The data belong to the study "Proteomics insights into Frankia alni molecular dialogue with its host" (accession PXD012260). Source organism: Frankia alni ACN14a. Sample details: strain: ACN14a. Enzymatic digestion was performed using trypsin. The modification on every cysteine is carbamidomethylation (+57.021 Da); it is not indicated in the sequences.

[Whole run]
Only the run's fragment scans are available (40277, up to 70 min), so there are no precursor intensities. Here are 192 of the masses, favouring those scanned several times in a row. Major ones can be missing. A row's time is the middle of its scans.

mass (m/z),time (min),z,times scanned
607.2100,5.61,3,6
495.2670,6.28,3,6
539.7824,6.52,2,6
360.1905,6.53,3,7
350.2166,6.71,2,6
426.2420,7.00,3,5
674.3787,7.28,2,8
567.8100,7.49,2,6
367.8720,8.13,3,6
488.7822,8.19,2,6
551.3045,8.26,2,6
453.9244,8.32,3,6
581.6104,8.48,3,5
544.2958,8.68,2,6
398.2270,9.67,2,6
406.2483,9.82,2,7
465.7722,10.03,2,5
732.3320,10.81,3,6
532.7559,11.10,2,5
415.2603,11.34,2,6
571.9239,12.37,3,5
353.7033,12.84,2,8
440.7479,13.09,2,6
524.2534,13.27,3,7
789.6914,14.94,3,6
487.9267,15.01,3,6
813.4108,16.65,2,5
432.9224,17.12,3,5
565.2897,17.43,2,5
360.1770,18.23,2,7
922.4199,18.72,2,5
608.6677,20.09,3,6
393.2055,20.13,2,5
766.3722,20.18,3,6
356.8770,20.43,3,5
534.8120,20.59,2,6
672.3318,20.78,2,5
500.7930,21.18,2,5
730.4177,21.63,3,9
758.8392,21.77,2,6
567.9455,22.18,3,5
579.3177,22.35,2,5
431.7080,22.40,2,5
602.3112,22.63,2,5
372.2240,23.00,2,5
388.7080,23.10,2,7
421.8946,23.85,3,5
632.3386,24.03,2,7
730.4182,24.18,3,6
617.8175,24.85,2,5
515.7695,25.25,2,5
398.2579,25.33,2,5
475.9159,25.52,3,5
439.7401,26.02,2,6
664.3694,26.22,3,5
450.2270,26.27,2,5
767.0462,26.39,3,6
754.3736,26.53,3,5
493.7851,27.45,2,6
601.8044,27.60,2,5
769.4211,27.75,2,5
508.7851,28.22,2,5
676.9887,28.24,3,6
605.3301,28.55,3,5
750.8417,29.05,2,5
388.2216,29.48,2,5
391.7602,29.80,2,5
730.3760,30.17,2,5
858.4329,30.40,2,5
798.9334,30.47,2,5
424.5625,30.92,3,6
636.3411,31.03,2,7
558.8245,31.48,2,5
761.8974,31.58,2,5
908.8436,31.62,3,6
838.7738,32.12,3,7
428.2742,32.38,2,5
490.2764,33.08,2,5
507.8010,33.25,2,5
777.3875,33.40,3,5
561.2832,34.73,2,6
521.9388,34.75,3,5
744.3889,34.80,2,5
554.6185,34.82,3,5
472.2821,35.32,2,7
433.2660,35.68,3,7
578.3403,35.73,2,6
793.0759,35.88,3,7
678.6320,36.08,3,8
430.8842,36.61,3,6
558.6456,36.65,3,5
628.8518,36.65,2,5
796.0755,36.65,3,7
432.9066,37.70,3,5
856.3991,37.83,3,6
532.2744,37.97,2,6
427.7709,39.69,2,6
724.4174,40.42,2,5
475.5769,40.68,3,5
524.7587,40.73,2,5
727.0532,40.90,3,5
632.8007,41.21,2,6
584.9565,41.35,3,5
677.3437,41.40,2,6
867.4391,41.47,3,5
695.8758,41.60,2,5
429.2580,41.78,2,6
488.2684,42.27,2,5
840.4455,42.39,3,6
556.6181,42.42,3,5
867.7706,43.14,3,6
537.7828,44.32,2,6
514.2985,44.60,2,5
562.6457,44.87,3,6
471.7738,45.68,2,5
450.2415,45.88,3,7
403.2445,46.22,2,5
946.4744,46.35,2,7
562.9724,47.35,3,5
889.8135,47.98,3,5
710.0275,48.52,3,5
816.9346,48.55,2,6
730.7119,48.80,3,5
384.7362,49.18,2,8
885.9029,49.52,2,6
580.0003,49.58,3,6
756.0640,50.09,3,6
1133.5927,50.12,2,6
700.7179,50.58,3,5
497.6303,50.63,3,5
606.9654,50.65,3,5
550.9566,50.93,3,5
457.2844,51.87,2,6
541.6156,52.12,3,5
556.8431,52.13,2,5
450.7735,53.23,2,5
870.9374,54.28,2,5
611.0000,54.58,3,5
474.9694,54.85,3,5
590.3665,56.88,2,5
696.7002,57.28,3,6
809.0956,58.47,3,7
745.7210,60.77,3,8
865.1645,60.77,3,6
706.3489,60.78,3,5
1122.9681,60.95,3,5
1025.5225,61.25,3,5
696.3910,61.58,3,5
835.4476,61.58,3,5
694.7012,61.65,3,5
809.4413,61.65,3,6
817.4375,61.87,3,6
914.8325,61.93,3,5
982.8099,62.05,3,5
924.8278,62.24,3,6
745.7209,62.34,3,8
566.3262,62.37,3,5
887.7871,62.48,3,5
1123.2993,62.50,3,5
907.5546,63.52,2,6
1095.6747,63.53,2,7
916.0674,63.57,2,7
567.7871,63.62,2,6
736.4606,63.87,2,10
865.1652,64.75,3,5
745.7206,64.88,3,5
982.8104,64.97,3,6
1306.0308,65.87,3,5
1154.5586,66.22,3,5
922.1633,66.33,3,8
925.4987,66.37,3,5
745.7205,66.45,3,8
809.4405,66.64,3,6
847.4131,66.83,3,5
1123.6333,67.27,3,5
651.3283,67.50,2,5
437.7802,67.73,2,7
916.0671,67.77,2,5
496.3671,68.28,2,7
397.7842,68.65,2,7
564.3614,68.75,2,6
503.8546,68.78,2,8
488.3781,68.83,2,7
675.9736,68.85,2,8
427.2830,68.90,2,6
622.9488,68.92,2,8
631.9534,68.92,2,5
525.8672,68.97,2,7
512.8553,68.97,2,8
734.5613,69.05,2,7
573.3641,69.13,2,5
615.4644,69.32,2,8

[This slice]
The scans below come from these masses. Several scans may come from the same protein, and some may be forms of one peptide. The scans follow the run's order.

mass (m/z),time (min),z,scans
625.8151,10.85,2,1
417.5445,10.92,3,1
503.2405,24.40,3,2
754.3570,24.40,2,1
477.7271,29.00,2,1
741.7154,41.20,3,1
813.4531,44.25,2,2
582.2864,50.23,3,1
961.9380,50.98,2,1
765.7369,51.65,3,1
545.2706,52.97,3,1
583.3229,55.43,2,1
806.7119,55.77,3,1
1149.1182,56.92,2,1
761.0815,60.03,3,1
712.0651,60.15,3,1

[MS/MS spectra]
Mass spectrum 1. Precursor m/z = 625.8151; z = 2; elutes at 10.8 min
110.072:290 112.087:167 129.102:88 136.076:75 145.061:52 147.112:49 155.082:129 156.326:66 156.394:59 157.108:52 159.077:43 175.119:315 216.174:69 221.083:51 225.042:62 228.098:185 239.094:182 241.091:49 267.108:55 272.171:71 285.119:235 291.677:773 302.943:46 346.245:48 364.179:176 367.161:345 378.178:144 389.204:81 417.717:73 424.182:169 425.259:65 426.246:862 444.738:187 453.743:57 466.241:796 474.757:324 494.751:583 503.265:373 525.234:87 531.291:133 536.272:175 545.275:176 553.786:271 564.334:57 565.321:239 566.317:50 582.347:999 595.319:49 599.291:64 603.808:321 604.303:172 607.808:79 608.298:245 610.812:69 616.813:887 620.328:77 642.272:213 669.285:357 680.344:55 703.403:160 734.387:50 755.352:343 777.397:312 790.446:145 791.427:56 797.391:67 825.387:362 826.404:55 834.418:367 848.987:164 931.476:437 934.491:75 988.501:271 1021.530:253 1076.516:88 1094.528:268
Suggested sequence: GSTGPGPDRPGPR
Estimated confidence: near certain, 99%
Protein: PLL-like beta propeller domain-containing protein (FRAAL2217, Q0RNM0)
Fragment assignments:
- 112.09: imm R-NH3
- 145.06: b2
- 155.08: GP internal
- 157.11: y1-H2O
- 159.08: TG internal
- 175.12: y1
- 228.10: b3-H2O
- 272.17: y2
- 285.12: b4-H2O
- 367.16: PGPD internal
- 389.20: y7-NH3++
- 417.72: y8-NH3++
- 426.25: y4
- 466.24: y9-NH3++
- 474.76: y9++
- 494.75: y10-NH3++
- 503.27: y10++
- 545.28: y11-NH3++
- 553.79: y11++
- 565.32: y5-NH3
- 582.35: y5
- 616.81: precursor-H2O++
- 669.29: b8
- 680.34: y6-NH3
- 777.40: y7-NH3
- 797.39: a9
- 825.39: b9
- 834.42: y8-NH3
- 931.48: y9-NH3
- 988.50: y10-NH3
- 1076.52: b12
Probable co-eluting peptide: TM[Oxidation]GHAGAIVSGSSGTAQAKK/3 at m/z 625.65, with y1 147.11, y3 346.25, b7 642.27, b8 755.35, y8 790.45, y10 934.49, y11 1021.53

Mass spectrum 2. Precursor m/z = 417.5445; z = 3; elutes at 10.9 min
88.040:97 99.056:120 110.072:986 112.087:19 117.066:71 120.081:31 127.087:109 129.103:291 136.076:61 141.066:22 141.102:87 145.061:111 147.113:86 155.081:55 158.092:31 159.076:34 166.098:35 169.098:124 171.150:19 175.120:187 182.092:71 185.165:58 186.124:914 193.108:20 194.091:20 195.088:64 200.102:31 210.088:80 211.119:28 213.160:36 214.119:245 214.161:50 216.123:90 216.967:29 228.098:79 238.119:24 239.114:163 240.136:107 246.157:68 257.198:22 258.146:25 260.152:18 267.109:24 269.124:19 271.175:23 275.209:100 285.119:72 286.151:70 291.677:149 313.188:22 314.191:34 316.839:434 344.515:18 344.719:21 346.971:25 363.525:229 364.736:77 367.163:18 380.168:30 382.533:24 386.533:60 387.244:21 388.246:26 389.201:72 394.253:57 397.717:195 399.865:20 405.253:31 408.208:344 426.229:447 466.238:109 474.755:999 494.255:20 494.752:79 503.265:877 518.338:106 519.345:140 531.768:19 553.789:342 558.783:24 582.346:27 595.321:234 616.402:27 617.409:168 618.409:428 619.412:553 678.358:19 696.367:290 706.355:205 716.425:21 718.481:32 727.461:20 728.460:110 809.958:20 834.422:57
The same neutral mass as scan 1, in a different charge state and at about the same time. The peaks in common include scan 1's b2, y1, y5, y9++, y10++ and y11++.
Suggested sequence: GSTGPGPDRPGPR
Estimated confidence: near certain, 99%
Protein: PLL-like beta propeller domain-containing protein (FRAAL2217, Q0RNM0)
Fragment assignments:
- 88.04: imm D
- 112.09: imm R-NH3
- 117.07: a2
- 145.06: b2
- 158.09: y1-NH3
- 175.12: y1
- 228.10: b3-H2O
- 285.12: b4-H2O
- 291.68: y5++
- 367.16: PGPD internal
- 389.20: y7-NH3++
- 397.72: y7++
- 426.23: y8++
- 466.24: y9-NH3++
- 474.76: y9++
- 494.75: y10-NH3++
- 503.27: y10++
- 553.79: y11++
- 582.35: y5
- 834.42: y8-NH3

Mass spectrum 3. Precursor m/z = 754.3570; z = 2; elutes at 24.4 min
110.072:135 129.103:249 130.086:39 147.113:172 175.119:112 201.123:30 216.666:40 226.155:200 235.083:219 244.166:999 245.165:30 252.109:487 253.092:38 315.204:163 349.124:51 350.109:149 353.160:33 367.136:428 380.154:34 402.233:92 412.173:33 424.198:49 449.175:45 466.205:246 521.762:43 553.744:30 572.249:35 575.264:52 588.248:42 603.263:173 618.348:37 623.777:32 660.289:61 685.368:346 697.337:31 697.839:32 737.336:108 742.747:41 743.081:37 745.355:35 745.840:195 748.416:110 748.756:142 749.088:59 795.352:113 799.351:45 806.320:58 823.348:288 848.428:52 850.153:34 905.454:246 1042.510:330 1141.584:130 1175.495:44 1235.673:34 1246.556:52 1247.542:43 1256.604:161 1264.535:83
Suggested sequence: NHDVHGYPWSAPK
Estimated confidence: near certain, 99%
Protein: PLL-like beta propeller domain-containing protein (FRAAL2217, Q0RNM0)
Fragment assignments:
- 110.07: imm H
- 129.10: y1-H2O
- 130.09: y1-NH3
- 147.11: y1
- 226.16: y2-H2O
- 235.08: b2-NH3
- 244.17: y2
- 252.11: b2
- 253.09: HD internal
- 315.20: y3
- 349.12: b3-H2O
- 350.11: b3-NH3
- 367.14: b3
- 402.23: y4
- 412.17: b7++
- 449.18: b4-NH3
- 466.21: b4
- 521.76: y9++
- 553.74: b9++
- 588.25: b10-H2O++
- 603.26: b5
- 623.78: b11-H2O++
- 660.29: b6
- 685.37: y6
- 697.34: y12++
- 697.84: y12++ M+1
- 745.36: precursor-H2O++
- 745.84: precursor-NH3++
- 795.35: a7
- 806.32: b7-NH3
- 823.35: b7
- 848.43: y7
- 905.45: y8
- 1042.51: y9
- 1141.58: y10
- 1175.50: b10-H2O
- 1246.56: b11-H2O
- 1256.60: y11
- 1264.54: b11

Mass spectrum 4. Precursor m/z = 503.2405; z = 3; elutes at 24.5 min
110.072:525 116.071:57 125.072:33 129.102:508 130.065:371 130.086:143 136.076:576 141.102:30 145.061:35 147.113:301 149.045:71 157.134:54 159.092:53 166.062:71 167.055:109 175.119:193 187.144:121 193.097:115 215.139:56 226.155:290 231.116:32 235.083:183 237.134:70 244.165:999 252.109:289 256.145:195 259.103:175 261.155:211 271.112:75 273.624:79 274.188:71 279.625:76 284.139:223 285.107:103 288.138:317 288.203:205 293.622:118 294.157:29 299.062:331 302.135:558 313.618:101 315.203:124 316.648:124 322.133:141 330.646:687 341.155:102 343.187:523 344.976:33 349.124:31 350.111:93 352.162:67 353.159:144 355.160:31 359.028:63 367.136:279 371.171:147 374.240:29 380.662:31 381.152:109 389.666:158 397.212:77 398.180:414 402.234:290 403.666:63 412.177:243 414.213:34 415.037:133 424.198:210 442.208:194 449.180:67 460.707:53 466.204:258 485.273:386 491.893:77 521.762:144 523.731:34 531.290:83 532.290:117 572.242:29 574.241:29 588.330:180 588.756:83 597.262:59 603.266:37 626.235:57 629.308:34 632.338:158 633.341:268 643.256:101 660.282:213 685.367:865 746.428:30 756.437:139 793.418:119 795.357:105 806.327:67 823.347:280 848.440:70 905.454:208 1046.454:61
The same neutral mass as scan 3, in a different charge state and at about the same time. Shared peaks include that scan's b7++, y1, y2, y3, y4, y6, y8 and y9++.
Suggested sequence: NHDVHGYPWSAPK
Estimated confidence: near certain, 99%
Protein: PLL-like beta propeller domain-containing protein (FRAAL2217, Q0RNM0)
Fragment assignments:
- 110.07: imm H
- 129.10: y1-H2O
- 130.09: y1-NH3
- 136.08: imm Y
- 147.11: y1
- 159.09: imm W
- 226.16: y2-H2O
- 235.08: b2-NH3
- 237.13: VH internal
- 244.17: y2
- 252.11: b2
- 256.15: PW-CO internal
- 284.14: PW internal
- 293.62: b5-NH3++
- 294.16: VHG internal
- 302.14: b5++
- 315.20: y3
- 322.13: b6-NH3++
- 330.65: b6++
- 343.19: y6++
- 349.12: b3-H2O
- 350.11: b3-NH3
- 352.16: HDV internal
- 353.16: PWS-H2O internal
- 367.14: b3
- 371.17: PWS internal
- 402.23: y4
- 403.67: b7-NH3++
- 412.18: b7++
- 442.21: PWSA internal
- 449.18: b4-NH3
- 460.71: b8++
- 466.20: b4
- 521.76: y9++
- 597.26: b10++
- 603.27: b5
- 643.26: b6-NH3
- 660.28: b6
- 685.37: y6
- 795.36: a7
- 806.33: b7-NH3
- 823.35: b7
- 905.45: y8

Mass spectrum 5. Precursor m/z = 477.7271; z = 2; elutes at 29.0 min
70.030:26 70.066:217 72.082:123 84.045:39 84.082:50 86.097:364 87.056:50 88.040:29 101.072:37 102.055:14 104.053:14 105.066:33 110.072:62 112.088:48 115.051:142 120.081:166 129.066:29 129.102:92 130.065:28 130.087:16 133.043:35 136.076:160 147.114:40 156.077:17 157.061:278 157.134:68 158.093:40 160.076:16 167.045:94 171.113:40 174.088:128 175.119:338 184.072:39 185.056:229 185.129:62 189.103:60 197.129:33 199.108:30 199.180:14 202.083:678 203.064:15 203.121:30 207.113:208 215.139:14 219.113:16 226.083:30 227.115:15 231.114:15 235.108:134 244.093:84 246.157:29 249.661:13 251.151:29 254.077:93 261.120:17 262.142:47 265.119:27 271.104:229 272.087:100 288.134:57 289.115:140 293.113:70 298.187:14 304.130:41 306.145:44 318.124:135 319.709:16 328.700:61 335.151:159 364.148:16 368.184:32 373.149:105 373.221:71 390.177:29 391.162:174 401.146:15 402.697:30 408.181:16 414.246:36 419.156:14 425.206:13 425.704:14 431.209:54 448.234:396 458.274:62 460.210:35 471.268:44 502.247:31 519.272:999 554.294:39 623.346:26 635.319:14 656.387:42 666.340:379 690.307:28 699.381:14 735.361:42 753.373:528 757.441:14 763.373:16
Suggested sequence: SNSFALCR
Estimated confidence: near certain, 99%
Protein: PLL-like beta propeller domain-containing protein (FRAAL2217, Q0RNM0)
Fragment assignments:
- 86.10: imm L/I
- 87.06: imm N
- 112.09: imm R-NH3
- 120.08: imm F
- 133.04: imm C(cam)
- 157.13: AL-CO internal
- 158.09: y1-NH3
- 174.09: a2
- 175.12: y1
- 184.07: b2-H2O
- 185.06: b2-NH3
- 185.13: AL internal
- 202.08: b2
- 207.11: SF-CO internal
- 219.11: FA internal
- 235.11: SF internal
- 261.12: a3
- 271.10: b3-H2O
- 272.09: b3-NH3
- 288.13: SFA-H2O internal
- 289.12: b3
- 306.15: SFA internal
- 318.12: y2-NH3
- 335.15: y2
- 368.18: y6-H2O++
- 419.16: b4-NH3
- 425.21: y7-H2O++
- 425.70: y7-H2O++ M+1
- 431.21: y3-NH3
- 448.23: y3
- 502.25: y4-NH3
- 519.27: y4
- 666.34: y5
- 735.36: y6-H2O
- 753.37: y6

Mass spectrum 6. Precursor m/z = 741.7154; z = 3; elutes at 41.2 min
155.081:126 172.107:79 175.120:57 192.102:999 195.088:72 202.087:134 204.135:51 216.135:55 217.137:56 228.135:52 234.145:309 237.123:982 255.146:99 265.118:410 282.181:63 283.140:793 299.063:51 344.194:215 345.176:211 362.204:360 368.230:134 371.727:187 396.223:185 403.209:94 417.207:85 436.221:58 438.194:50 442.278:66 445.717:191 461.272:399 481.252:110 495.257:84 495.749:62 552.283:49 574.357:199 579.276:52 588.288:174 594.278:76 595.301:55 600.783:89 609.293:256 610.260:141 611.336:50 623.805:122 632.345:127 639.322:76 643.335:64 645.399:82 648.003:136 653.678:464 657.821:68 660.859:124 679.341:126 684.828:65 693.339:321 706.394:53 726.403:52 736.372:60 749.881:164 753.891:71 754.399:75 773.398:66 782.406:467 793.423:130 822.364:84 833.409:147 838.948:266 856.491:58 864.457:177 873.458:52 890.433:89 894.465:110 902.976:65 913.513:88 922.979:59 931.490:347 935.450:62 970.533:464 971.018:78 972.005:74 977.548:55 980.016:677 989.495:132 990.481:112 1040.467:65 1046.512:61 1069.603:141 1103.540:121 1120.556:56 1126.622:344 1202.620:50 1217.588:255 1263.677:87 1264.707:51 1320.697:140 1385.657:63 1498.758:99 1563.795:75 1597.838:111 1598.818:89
Suggested sequence: YTPGQIGWGHGVGGNPALVQSK
Estimated confidence: near certain, 99%
Protein: PLL-like beta propeller domain-containing protein (FRAAL2217, Q0RNM0)
Fragment assignments:
- 155.08: PG internal
- 195.09: GH internal
- 216.14: y2-H2O
- 228.14: VQ internal
- 234.15: y2
- 237.12: a2
- 265.12: b2
- 282.18: PAL internal
- 283.14: PGQ internal
- 344.19: y3-H2O
- 345.18: y3-NH3
- 362.20: y3
- 371.73: y7++
- 396.22: PGQI internal
- 461.27: y4
- 574.36: y5
- 632.35: y13++
- 639.32: PGQIGW internal
- 645.40: y6
- 653.68: y20+++
- 660.86: y14++
- 753.89: y15++
- 754.40: y15++ M+1
- 773.40: y16-H2O++
- 782.41: y16++
- 838.95: y17++
- 856.49: y8
- 894.47: y18-NH3++
- 902.98: y18++
- 913.51: y9
- 922.98: y19-NH3++
- 931.49: y19++
- 970.53: y10
- 971.02: y20-H2O++
- 980.02: y20++
- 1069.60: y11
- 1126.62: y12
- 1263.68: y13
- 1320.70: y14
- 1563.80: y16

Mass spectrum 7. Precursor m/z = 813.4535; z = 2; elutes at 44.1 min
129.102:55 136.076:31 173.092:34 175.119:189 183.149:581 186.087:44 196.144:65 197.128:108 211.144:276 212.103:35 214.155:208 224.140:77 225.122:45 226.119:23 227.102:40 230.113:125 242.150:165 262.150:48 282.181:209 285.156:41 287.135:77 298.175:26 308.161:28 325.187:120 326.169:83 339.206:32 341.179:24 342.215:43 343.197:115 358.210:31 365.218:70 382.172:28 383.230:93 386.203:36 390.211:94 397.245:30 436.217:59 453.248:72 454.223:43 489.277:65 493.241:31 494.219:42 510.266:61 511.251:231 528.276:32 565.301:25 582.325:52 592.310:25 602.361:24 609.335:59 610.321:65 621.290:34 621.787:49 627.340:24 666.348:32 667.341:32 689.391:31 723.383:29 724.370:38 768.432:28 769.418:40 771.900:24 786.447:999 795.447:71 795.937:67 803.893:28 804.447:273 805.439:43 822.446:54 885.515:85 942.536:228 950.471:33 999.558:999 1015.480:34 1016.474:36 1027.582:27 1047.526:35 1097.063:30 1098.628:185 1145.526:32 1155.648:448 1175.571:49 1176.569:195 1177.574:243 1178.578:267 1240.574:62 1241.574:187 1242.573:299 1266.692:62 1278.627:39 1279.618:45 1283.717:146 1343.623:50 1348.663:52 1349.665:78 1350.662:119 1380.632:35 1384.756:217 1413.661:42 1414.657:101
Suggested sequence: QLTQGVGGVPSLVQSR
Estimated confidence: near certain, 99%
Protein: PLL-like beta propeller domain-containing protein (FRAAL2217, Q0RNM0)
Fragment assignments:
- 175.12: y1
- 186.09: QG internal
- 197.13: VP internal
- 212.10: TQ-H2O internal
- 214.16: a2
- 224.14: b2-H2O
- 225.12: b2-NH3
- 230.11: TQ internal
- 242.15: b2
- 262.15: y2
- 285.16: QGV internal
- 287.14: TQG internal
- 298.18: PSL internal
- 325.19: b3-H2O
- 326.17: b3-NH3
- 341.18: GVPS internal
- 343.20: b3
- 386.20: TQGV internal
- 390.21: y3
- 397.25: VPSL internal
- 453.25: b4-H2O
- 489.28: y4
- 510.27: b5-H2O
- 511.25: b5-NH3
- 528.28: b5
- 602.36: y5
- 609.34: b6-H2O
- 610.32: b6-NH3
- 627.34: b6
- 667.34: b7-NH3
- 689.39: y6
- 723.38: b8-H2O
- 768.43: y7-H2O
- 769.42: y7-NH3
- 786.45: y7
- 804.45: precursor-H2O++
- 822.45: b9-H2O
- 885.52: y8
- 942.54: y9
- 999.56: y10
- 1098.63: y11
- 1155.65: y12
- 1283.72: y13
- 1384.76: y14

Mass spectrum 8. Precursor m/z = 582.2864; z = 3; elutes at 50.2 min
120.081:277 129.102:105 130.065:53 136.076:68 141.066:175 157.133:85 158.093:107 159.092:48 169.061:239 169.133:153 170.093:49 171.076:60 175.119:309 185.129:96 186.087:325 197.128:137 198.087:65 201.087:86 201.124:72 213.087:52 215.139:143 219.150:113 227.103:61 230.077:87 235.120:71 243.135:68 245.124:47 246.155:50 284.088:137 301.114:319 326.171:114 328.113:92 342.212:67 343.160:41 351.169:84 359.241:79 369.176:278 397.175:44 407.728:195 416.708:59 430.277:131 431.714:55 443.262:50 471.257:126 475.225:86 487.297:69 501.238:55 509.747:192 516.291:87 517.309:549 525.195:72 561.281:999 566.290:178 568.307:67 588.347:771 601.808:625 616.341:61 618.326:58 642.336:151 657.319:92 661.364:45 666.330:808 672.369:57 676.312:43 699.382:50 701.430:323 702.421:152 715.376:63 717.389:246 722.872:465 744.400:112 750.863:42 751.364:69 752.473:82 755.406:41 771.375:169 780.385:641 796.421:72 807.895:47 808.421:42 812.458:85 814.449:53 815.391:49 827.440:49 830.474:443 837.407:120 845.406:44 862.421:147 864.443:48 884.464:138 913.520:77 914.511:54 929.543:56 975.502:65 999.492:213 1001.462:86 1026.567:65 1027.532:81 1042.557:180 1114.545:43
Suggested sequence: ANDLEALWRDPAMSR
Estimated confidence: near certain, 99%
Protein: PLL-like beta propeller domain-containing protein (FRAAL2217, Q0RNM0)
Fragment assignments:
- 157.13: AL-CO internal
- 158.09: a2
- 159.09: imm W
- 169.06: b2-NH3
- 175.12: y1
- 185.13: AL internal
- 186.09: b2
- 201.09: EA internal
- 213.09: DP internal
- 215.14: LE-CO internal
- 230.08: ND internal
- 243.14: LE internal
- 245.12: y2-NH3
- 284.09: b3-NH3
- 301.11: b3
- 343.16: NDL internal
- 397.18: b4-NH3
- 416.71: y7++
- 501.24: y8-NH3++
- 509.75: y8++
- 561.28: y5
- 566.29: y9++
- 601.81: y10++
- 657.32: y11-H2O++
- 666.33: y11++
- 676.31: y6
- 722.87: y12++
- 771.38: y13-H2O++
- 780.39: y13++
- 815.39: y7-NH3
- 837.41: y14++
- 1001.46: y8-NH3
- 1114.55: y9-NH3
Probable co-eluting peptide: VFKGGVEPVEIASALAR/3 at m/z 581.66, with y2 246.16, y3 359.24, y4 430.28, y5 517.31, b6 588.35, y7 701.43, b7 717.39, b8 814.45, y8 830.47, b9 913.52, y9 929.54, b10 1042.56

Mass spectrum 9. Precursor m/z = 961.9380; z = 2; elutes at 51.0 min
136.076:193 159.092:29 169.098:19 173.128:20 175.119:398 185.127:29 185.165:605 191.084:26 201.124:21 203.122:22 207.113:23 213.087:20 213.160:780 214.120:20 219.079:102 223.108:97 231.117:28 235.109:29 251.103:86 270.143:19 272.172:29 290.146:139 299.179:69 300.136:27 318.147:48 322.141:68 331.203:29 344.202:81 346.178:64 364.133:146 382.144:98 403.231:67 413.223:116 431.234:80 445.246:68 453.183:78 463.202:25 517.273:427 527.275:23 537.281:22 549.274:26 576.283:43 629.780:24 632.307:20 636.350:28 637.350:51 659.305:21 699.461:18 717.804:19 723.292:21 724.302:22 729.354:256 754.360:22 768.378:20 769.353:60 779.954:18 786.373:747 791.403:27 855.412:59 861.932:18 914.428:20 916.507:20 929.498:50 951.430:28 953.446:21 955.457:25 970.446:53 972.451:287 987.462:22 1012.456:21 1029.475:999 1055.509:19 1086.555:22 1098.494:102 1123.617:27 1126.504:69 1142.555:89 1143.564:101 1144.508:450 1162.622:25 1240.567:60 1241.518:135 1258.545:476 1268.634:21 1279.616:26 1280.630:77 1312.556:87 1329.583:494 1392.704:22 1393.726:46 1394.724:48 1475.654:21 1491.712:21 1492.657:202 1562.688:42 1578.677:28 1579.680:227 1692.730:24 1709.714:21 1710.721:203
Suggested sequence: IVMSYANDGWGPDNIDR
Estimated confidence: near certain, 99%
Protein: PLL-like beta propeller domain-containing protein (FRAAL2217, Q0RNM0)
Fragment assignments:
- 136.08: imm Y
- 159.09: imm W
- 175.12: y1
- 185.17: a2
- 191.08: MS-CO internal
- 203.12: VM-CO internal
- 207.11: YA-CO internal
- 213.09: PD internal
- 213.16: b2
- 219.08: MS internal
- 223.11: SY-CO internal
- 231.12: VM internal
- 235.11: YA internal
- 251.10: SY internal
- 290.15: y2
- 300.14: VMS-H2O internal
- 318.15: VMS internal
- 322.14: SYA internal
- 344.20: b3
- 364.13: MSY-H2O internal
- 382.14: MSY internal
- 403.23: y3
- 413.22: b4-H2O
- 431.23: b4
- 453.18: MSYA internal
- 517.27: y4
- 576.28: b5-H2O
- 629.78: y11++
- 632.31: y5
- 729.35: y6
- 769.35: y7-NH3
- 786.37: y7
- 951.43: b9
- 972.45: y8
- 1012.46: y9-NH3
- 1029.48: y9
- 1126.50: y10-H2O
- 1144.51: y10
- 1241.52: y11-NH3
- 1258.55: y11
- 1312.56: y12-NH3
- 1329.58: y12
- 1492.66: y13
- 1579.68: y14
- 1710.72: y15

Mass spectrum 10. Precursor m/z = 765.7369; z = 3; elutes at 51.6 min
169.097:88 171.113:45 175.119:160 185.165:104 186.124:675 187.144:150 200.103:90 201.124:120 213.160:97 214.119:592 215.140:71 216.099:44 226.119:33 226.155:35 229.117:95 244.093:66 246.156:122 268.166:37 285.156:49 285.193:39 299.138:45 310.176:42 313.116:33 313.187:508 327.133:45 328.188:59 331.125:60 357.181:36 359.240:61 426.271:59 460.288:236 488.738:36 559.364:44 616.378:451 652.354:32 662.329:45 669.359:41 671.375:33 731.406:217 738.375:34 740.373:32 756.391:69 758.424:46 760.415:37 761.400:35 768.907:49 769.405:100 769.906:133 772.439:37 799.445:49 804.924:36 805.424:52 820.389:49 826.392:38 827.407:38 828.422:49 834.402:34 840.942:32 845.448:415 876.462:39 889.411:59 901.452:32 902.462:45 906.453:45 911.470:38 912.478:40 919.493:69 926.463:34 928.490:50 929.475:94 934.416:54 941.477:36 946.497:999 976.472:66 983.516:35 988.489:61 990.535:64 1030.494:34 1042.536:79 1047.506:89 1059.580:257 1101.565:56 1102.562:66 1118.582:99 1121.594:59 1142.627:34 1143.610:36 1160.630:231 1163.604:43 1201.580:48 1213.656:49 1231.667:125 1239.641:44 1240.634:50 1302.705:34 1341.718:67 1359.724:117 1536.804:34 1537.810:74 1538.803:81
Suggested sequence: not identified

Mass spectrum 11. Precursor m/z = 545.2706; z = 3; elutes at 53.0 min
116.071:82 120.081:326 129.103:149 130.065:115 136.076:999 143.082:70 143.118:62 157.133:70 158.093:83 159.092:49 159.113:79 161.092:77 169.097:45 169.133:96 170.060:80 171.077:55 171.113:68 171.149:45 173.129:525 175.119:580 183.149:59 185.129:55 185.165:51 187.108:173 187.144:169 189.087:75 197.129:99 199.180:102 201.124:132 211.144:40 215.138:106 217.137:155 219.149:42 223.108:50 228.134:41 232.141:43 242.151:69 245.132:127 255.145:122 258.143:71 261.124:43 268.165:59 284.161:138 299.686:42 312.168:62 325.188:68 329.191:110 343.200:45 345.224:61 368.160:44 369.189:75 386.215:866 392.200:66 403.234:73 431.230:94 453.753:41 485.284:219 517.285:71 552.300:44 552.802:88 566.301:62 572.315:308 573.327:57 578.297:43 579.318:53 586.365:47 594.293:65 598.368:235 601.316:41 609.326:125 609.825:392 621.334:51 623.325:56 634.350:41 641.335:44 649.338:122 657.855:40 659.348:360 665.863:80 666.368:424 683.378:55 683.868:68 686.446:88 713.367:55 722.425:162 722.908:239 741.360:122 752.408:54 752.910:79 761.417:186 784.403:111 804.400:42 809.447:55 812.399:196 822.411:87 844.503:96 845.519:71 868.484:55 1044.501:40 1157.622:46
Suggested sequence: YPLGYFAYSSVGGPR
Estimated confidence: near certain, 99%
Protein: PLL-like beta propeller domain-containing protein (FRAAL2217, Q0RNM0)
Fragment assignments:
- 120.08: imm F
- 136.08: imm Y
- 158.09: y1-NH3
- 175.12: y1
- 255.15: y2-NH3
- 261.12: b2
- 268.17: PLG internal
- 312.17: y3-NH3
- 329.19: y3
- 368.16: GYF internal
- 369.19: y4-NH3
- 386.22: y4
- 403.23: a4
- 431.23: b4
- 485.28: y5
- 566.30: a5
- 572.32: y6
- 578.30: PLGYF internal
- 594.29: b5
- 641.34: y7-H2O
- 649.34: PLGYFA internal
- 659.35: y7
- 713.37: a6
- 741.36: b6
- 784.40: a7
- 804.40: y8-H2O
- 812.40: b7
- 822.41: y8

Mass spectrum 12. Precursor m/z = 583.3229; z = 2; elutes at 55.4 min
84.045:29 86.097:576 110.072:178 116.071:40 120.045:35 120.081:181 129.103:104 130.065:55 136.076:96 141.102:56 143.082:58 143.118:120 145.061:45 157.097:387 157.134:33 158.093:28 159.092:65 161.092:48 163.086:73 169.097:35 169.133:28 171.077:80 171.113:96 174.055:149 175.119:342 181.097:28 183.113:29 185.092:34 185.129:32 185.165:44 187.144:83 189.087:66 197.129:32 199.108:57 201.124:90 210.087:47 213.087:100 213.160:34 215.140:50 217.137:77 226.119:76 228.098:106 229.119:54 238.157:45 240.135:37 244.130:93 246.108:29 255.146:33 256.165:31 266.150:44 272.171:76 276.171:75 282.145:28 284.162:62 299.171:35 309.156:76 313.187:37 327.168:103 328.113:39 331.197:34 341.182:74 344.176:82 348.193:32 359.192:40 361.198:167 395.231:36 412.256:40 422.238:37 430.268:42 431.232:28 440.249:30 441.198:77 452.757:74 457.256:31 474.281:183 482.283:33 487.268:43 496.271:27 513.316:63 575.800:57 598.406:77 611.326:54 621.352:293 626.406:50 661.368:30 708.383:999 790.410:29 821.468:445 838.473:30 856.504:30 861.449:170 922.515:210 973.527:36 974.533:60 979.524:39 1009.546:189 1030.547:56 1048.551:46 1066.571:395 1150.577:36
Suggested sequence: VGSTLSFLWR
Estimated confidence: near certain, 99%
Protein: PLL-like beta propeller domain-containing protein (FRAAL2217, Q0RNM0)
Fragment assignments:
- 86.10: imm L/I
- 120.08: imm F
- 129.10: a2
- 145.06: GS internal
- 157.10: b2
- 158.09: y1-NH3
- 159.09: imm W
- 161.09: ST-CO internal
- 171.08: ST-H2O internal
- 175.12: y1
- 183.11: LS-H2O internal
- 187.14: TL-CO internal
- 189.09: ST internal
- 197.13: TL-H2O internal
- 201.12: LS internal
- 215.14: TL internal
- 226.12: b3-H2O
- 228.10: GST-H2O internal
- 244.13: b3
- 246.11: GST internal
- 327.17: b4-H2O
- 344.18: y2-NH3
- 348.19: LSF internal
- 359.19: GSTL internal
- 361.20: y2
- 440.25: b5-H2O
- 452.76: y7-H2O++
- 457.26: y3-NH3
- 474.28: y3
- 496.27: y8-H2O++
- 621.35: y4
- 708.38: y5
- 821.47: y6
- 922.52: y7
- 1009.55: y8
- 1048.55: y9-H2O
- 1066.57: y9

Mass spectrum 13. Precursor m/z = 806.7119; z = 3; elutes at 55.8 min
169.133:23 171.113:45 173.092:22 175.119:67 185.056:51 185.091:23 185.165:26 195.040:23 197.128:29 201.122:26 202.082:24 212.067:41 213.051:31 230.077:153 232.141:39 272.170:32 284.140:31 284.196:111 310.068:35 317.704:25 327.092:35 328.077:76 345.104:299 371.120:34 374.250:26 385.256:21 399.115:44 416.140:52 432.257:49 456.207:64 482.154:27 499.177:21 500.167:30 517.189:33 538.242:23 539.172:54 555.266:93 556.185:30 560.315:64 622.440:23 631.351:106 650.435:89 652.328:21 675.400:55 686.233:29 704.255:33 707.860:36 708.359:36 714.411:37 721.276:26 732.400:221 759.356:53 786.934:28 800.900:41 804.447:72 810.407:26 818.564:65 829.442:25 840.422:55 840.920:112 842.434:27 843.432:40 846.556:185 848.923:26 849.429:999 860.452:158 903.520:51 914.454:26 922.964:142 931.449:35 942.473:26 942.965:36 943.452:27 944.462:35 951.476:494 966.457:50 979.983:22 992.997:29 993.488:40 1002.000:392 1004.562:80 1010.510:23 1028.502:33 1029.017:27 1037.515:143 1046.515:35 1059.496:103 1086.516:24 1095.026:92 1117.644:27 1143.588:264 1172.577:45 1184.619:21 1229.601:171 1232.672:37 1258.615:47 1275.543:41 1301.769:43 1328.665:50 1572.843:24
Suggested sequence: DNDATGFPWRDPWQTAQSLGR
Estimated confidence: near certain, 99%
Protein: PLL-like beta propeller domain-containing protein (FRAAL2217, Q0RNM0)
Fragment assignments:
- 173.09: AT internal
- 175.12: y1
- 201.12: SL internal
- 202.08: a2
- 212.07: b2-H2O
- 213.05: b2-NH3
- 230.08: b2
- 232.14: y2
- 284.14: PW internal
- 327.09: b3-H2O
- 328.08: b3-NH3
- 345.10: b3
- 399.12: b4-NH3
- 416.14: b4
- 432.26: y4
- 499.18: b5-H2O
- 500.17: b5-NH3
- 517.19: b5
- 555.27: PWRD internal
- 560.32: y5
- 631.35: y6
- 704.26: b7-NH3
- 707.86: y12++
- 708.36: y12++ M+1
- 721.28: b7
- 732.40: y7
- 800.90: y13++
- 840.42: y14-H2O++
- 840.92: y14-NH3++
- 843.43: y8-NH3
- 849.43: y14++
- 860.45: y8
- 914.45: y15-NH3++
- 922.96: y15++
- 942.47: y16-H2O++
- 942.97: y16-NH3++
- 951.48: y16++
- 993.00: y17-H2O++
- 993.49: y17-NH3++
- 1002.00: y17++
- 1028.50: y18-H2O++
- 1037.52: y18++
- 1086.52: y19-NH3++
- 1095.03: y19++
- 1143.59: y10
- 1258.62: y11
- 1275.54: b11
Probable co-eluting peptide: IGRLPIPVPSGVDITVEGATVTVK/3 at m/z 806.80, with b2 171.11, b6 650.44, y7 675.40, y8 804.45, b8 846.56, y9 903.52, y10 1004.56, y11 1117.64, y12 1232.67, y16 1572.84

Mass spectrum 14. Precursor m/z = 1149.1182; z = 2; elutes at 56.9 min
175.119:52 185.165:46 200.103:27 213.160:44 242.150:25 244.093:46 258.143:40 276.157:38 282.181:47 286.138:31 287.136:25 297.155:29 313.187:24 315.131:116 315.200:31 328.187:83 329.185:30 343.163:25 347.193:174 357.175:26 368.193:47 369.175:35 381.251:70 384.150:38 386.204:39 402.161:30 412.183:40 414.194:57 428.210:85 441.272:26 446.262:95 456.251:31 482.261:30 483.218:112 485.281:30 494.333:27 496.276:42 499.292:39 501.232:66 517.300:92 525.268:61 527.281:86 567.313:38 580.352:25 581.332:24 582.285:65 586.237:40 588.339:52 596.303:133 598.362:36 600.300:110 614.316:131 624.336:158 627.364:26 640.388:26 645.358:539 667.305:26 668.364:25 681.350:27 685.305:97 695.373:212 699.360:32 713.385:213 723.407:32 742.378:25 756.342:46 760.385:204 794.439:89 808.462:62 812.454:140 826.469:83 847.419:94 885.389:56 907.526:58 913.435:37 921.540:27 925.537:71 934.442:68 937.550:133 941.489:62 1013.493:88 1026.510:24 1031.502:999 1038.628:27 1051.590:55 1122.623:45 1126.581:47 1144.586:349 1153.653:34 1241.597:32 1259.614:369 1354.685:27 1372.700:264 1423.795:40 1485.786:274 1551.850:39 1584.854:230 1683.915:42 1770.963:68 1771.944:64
Suggested sequence: LVDAGASVVLLDLPSSNGAAVAEK via the M+1 peak
Estimated confidence: very likely, 90%
Protein: Oxidoreductase (FRAAL4779, Q0RGG7)
Fragment assignments:
- 185.17: a2
- 200.10: AGA internal
- 213.16: b2
- 242.15: AAV internal
- 244.09: DAG internal
- 258.14: y2-H2O
- 276.16: y2
- 286.14: VDA internal
- 287.14: AGAS internal
- 313.19: AAVA internal
- 315.13: DAGA internal
- 328.19: b3
- 329.19: y3-H2O
- 343.16: VDAG internal
- 347.19: y3
- 441.27: VLLD internal
- 446.26: y4
- 456.25: b5
- 499.29: y5-H2O
- 517.30: y5
- 527.28: b6
- 588.34: y6
- 596.30: b7-H2O
- 614.32: b7
- 645.36: y7
- 695.37: b8-H2O
- 713.39: b8
- 742.38: y8-NH3
- 794.44: b9-H2O
- 812.45: b9
- 907.53: b10-H2O
- 925.54: b10
- 1013.49: y11-NH3
- 1038.63: b11
- 1126.58: y12-NH3
- 1153.65: b12
- 1241.60: y13-NH3
- 1354.69: y14-NH3

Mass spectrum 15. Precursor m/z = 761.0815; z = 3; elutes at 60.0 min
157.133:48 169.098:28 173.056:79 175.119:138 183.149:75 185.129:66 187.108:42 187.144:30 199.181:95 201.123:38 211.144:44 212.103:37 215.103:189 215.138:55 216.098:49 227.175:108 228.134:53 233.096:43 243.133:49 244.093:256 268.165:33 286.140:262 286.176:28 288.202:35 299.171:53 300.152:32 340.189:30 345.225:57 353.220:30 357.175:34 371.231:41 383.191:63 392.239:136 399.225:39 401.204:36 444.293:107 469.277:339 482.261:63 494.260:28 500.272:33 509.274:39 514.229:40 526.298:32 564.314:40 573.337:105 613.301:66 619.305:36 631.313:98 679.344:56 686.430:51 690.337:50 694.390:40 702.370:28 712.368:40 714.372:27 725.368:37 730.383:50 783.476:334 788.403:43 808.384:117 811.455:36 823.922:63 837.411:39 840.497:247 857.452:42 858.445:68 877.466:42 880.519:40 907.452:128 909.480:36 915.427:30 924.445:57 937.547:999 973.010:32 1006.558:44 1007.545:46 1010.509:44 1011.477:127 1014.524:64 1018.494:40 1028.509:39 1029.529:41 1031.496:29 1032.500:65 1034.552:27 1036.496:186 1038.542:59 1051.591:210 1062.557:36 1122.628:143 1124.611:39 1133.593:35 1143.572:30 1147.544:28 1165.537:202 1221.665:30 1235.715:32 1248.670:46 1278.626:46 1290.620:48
Suggested sequence: VDALTMVQSTLANPGPLEVAVR
Estimated confidence: near certain, 99%
Protein: PLL-like beta propeller domain-containing protein (FRAAL2217, Q0RNM0)
Fragment assignments:
- 157.13: AL-CO internal
- 175.12: y1
- 183.15: PL-CO internal
- 185.13: AL internal
- 187.11: a2
- 187.14: LT-CO internal
- 211.14: PL internal
- 212.10: NP internal
- 215.10: b2
- 215.14: LT internal
- 216.10: QS internal
- 228.13: VQ internal
- 233.10: TM internal
- 243.13: LE internal
- 268.17: GPL internal
- 286.14: b3
- 286.18: ALT internal
- 299.17: LAN internal
- 340.19: PLE internal
- 345.23: y3
- 371.23: a4
- 392.24: y7++
- 399.23: b4
- 401.20: DALT internal
- 444.29: y4
- 469.28: y9++
- 482.26: b5-H2O
- 494.26: PGPLE internal
- 500.27: b5
- 526.30: y10++
- 573.34: y5
- 613.30: b6-H2O
- 631.31: b6
- 712.37: b7-H2O
- 730.38: b7
- 783.48: y7
- 840.50: y8
- 858.45: b8
- 937.55: y9
- 1028.51: b10-H2O
- 1051.59: y10
- 1122.63: y11
- 1235.72: y12

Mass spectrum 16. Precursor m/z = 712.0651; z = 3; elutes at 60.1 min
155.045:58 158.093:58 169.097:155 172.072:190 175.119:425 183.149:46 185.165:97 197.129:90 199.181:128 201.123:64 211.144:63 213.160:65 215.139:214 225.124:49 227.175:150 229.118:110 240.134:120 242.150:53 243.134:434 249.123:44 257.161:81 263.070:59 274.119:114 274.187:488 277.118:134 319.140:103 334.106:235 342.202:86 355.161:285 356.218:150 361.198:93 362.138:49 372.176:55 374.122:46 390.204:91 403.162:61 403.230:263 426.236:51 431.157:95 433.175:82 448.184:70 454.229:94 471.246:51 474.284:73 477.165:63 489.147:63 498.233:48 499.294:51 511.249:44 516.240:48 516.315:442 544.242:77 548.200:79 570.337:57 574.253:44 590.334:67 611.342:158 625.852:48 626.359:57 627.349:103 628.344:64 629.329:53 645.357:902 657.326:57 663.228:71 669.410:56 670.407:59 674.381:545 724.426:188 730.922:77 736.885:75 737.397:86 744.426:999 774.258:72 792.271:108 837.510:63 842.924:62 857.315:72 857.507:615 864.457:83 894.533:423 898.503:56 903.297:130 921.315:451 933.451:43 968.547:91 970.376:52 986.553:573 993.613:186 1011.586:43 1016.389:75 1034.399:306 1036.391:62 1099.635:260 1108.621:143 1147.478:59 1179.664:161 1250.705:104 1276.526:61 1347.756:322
Suggested sequence: GNFELLIPAADVGILHLWR
Estimated confidence: near certain, 99%
Protein: PLL-like beta propeller domain-containing protein (FRAAL2217, Q0RNM0)
Fragment assignments:
- 155.05: b2-NH3
- 158.09: y1-NH3
- 172.07: b2
- 175.12: y1
- 240.13: PAA internal
- 319.14: b3
- 355.16: PAAD internal
- 356.22: ELL internal
- 361.20: y2
- 390.20: FEL internal
- 431.16: b4-NH3
- 448.18: b4
- 454.23: PAADV internal
- 474.28: y3
- 511.25: PAADVG internal
- 544.24: b5-NH3
- 590.33: y10++
- 611.34: y4
- 625.85: y11++
- 626.36: y11++ M+1
- 657.33: b6-NH3
- 674.38: y12++
- 724.43: y5
- 730.92: y13++
- 837.51: y6
- 894.53: y7
- 1108.62: y9
- 1179.66: y10
- 1250.71: y11
- 1347.76: y12
Probable co-eluting peptide: ADM[Oxidation]VDDEEILELVELEVR/3 at m/z 711.68, with y2 274.19, b3 334.11, y3 403.23, b4 433.18, y4 516.32, b5 548.20, y5 645.36, b6 663.23, y6 744.43, b7 792.27, y7 857.51, b8 921.32, y8 986.55, b9 1034.40, y9 1099.64, b10 1147.48, b11 1276.53

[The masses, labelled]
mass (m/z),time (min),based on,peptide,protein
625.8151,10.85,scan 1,GSTGPGPDRPGPR,PLL-like beta propeller domain-containing protein (Q0RNM0)
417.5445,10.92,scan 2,GSTGPGPDRPGPR,PLL-like beta propeller domain-containing protein (Q0RNM0)
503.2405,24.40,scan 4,NHDVHGYPWSAPK,PLL-like beta propeller domain-containing protein (Q0RNM0)
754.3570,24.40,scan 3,NHDVHGYPWSAPK,PLL-like beta propeller domain-containing protein (Q0RNM0)
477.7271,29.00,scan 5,SNSFALCR,PLL-like beta propeller domain-containing protein (Q0RNM0)
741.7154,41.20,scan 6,YTPGQIGWGHGVGGNPALVQSK,PLL-like beta propeller domain-containing protein (Q0RNM0)
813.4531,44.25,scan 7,QLTQGVGGVPSLVQSR,PLL-like beta propeller domain-containing protein (Q0RNM0)
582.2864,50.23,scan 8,ANDLEALWRDPAMSR,PLL-like beta propeller domain-containing protein (Q0RNM0)
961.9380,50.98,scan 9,IVMSYANDGWGPDNIDR,PLL-like beta propeller domain-containing protein (Q0RNM0)
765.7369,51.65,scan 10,unassigned,-
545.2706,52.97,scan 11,YPLGYFAYSSVGGPR,PLL-like beta propeller domain-containing protein (Q0RNM0)
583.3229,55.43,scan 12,VGSTLSFLWR,PLL-like beta propeller domain-containing protein (Q0RNM0)
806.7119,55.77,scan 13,DNDATGFPWRDPWQTAQSLGR,PLL-like beta propeller domain-containing protein (Q0RNM0)
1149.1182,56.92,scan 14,LVDAGASVVLLDLPSSNGAAVAEK via the M+1 peak,Oxidoreductase (Q0RGG7)
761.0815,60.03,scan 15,VDALTMVQSTLANPGPLEVAVR,PLL-like beta propeller domain-containing protein (Q0RNM0)
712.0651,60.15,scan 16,GNFELLIPAADVGILHLWR,PLL-like beta propeller domain-containing protein (Q0RNM0)

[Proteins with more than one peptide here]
- Scans 1, 2, 3, 4, 5, 6, 7, 8, 9, 11, 12, 13, 15 and 16: 12 peptides of PLL-like beta propeller domain-containing protein (FRAAL2217, Q0RNM0). These scans cover residues 158-170, 284-298, 332-363, 414-443, 468-520, 533-548 and 553-584 of its 741 residues.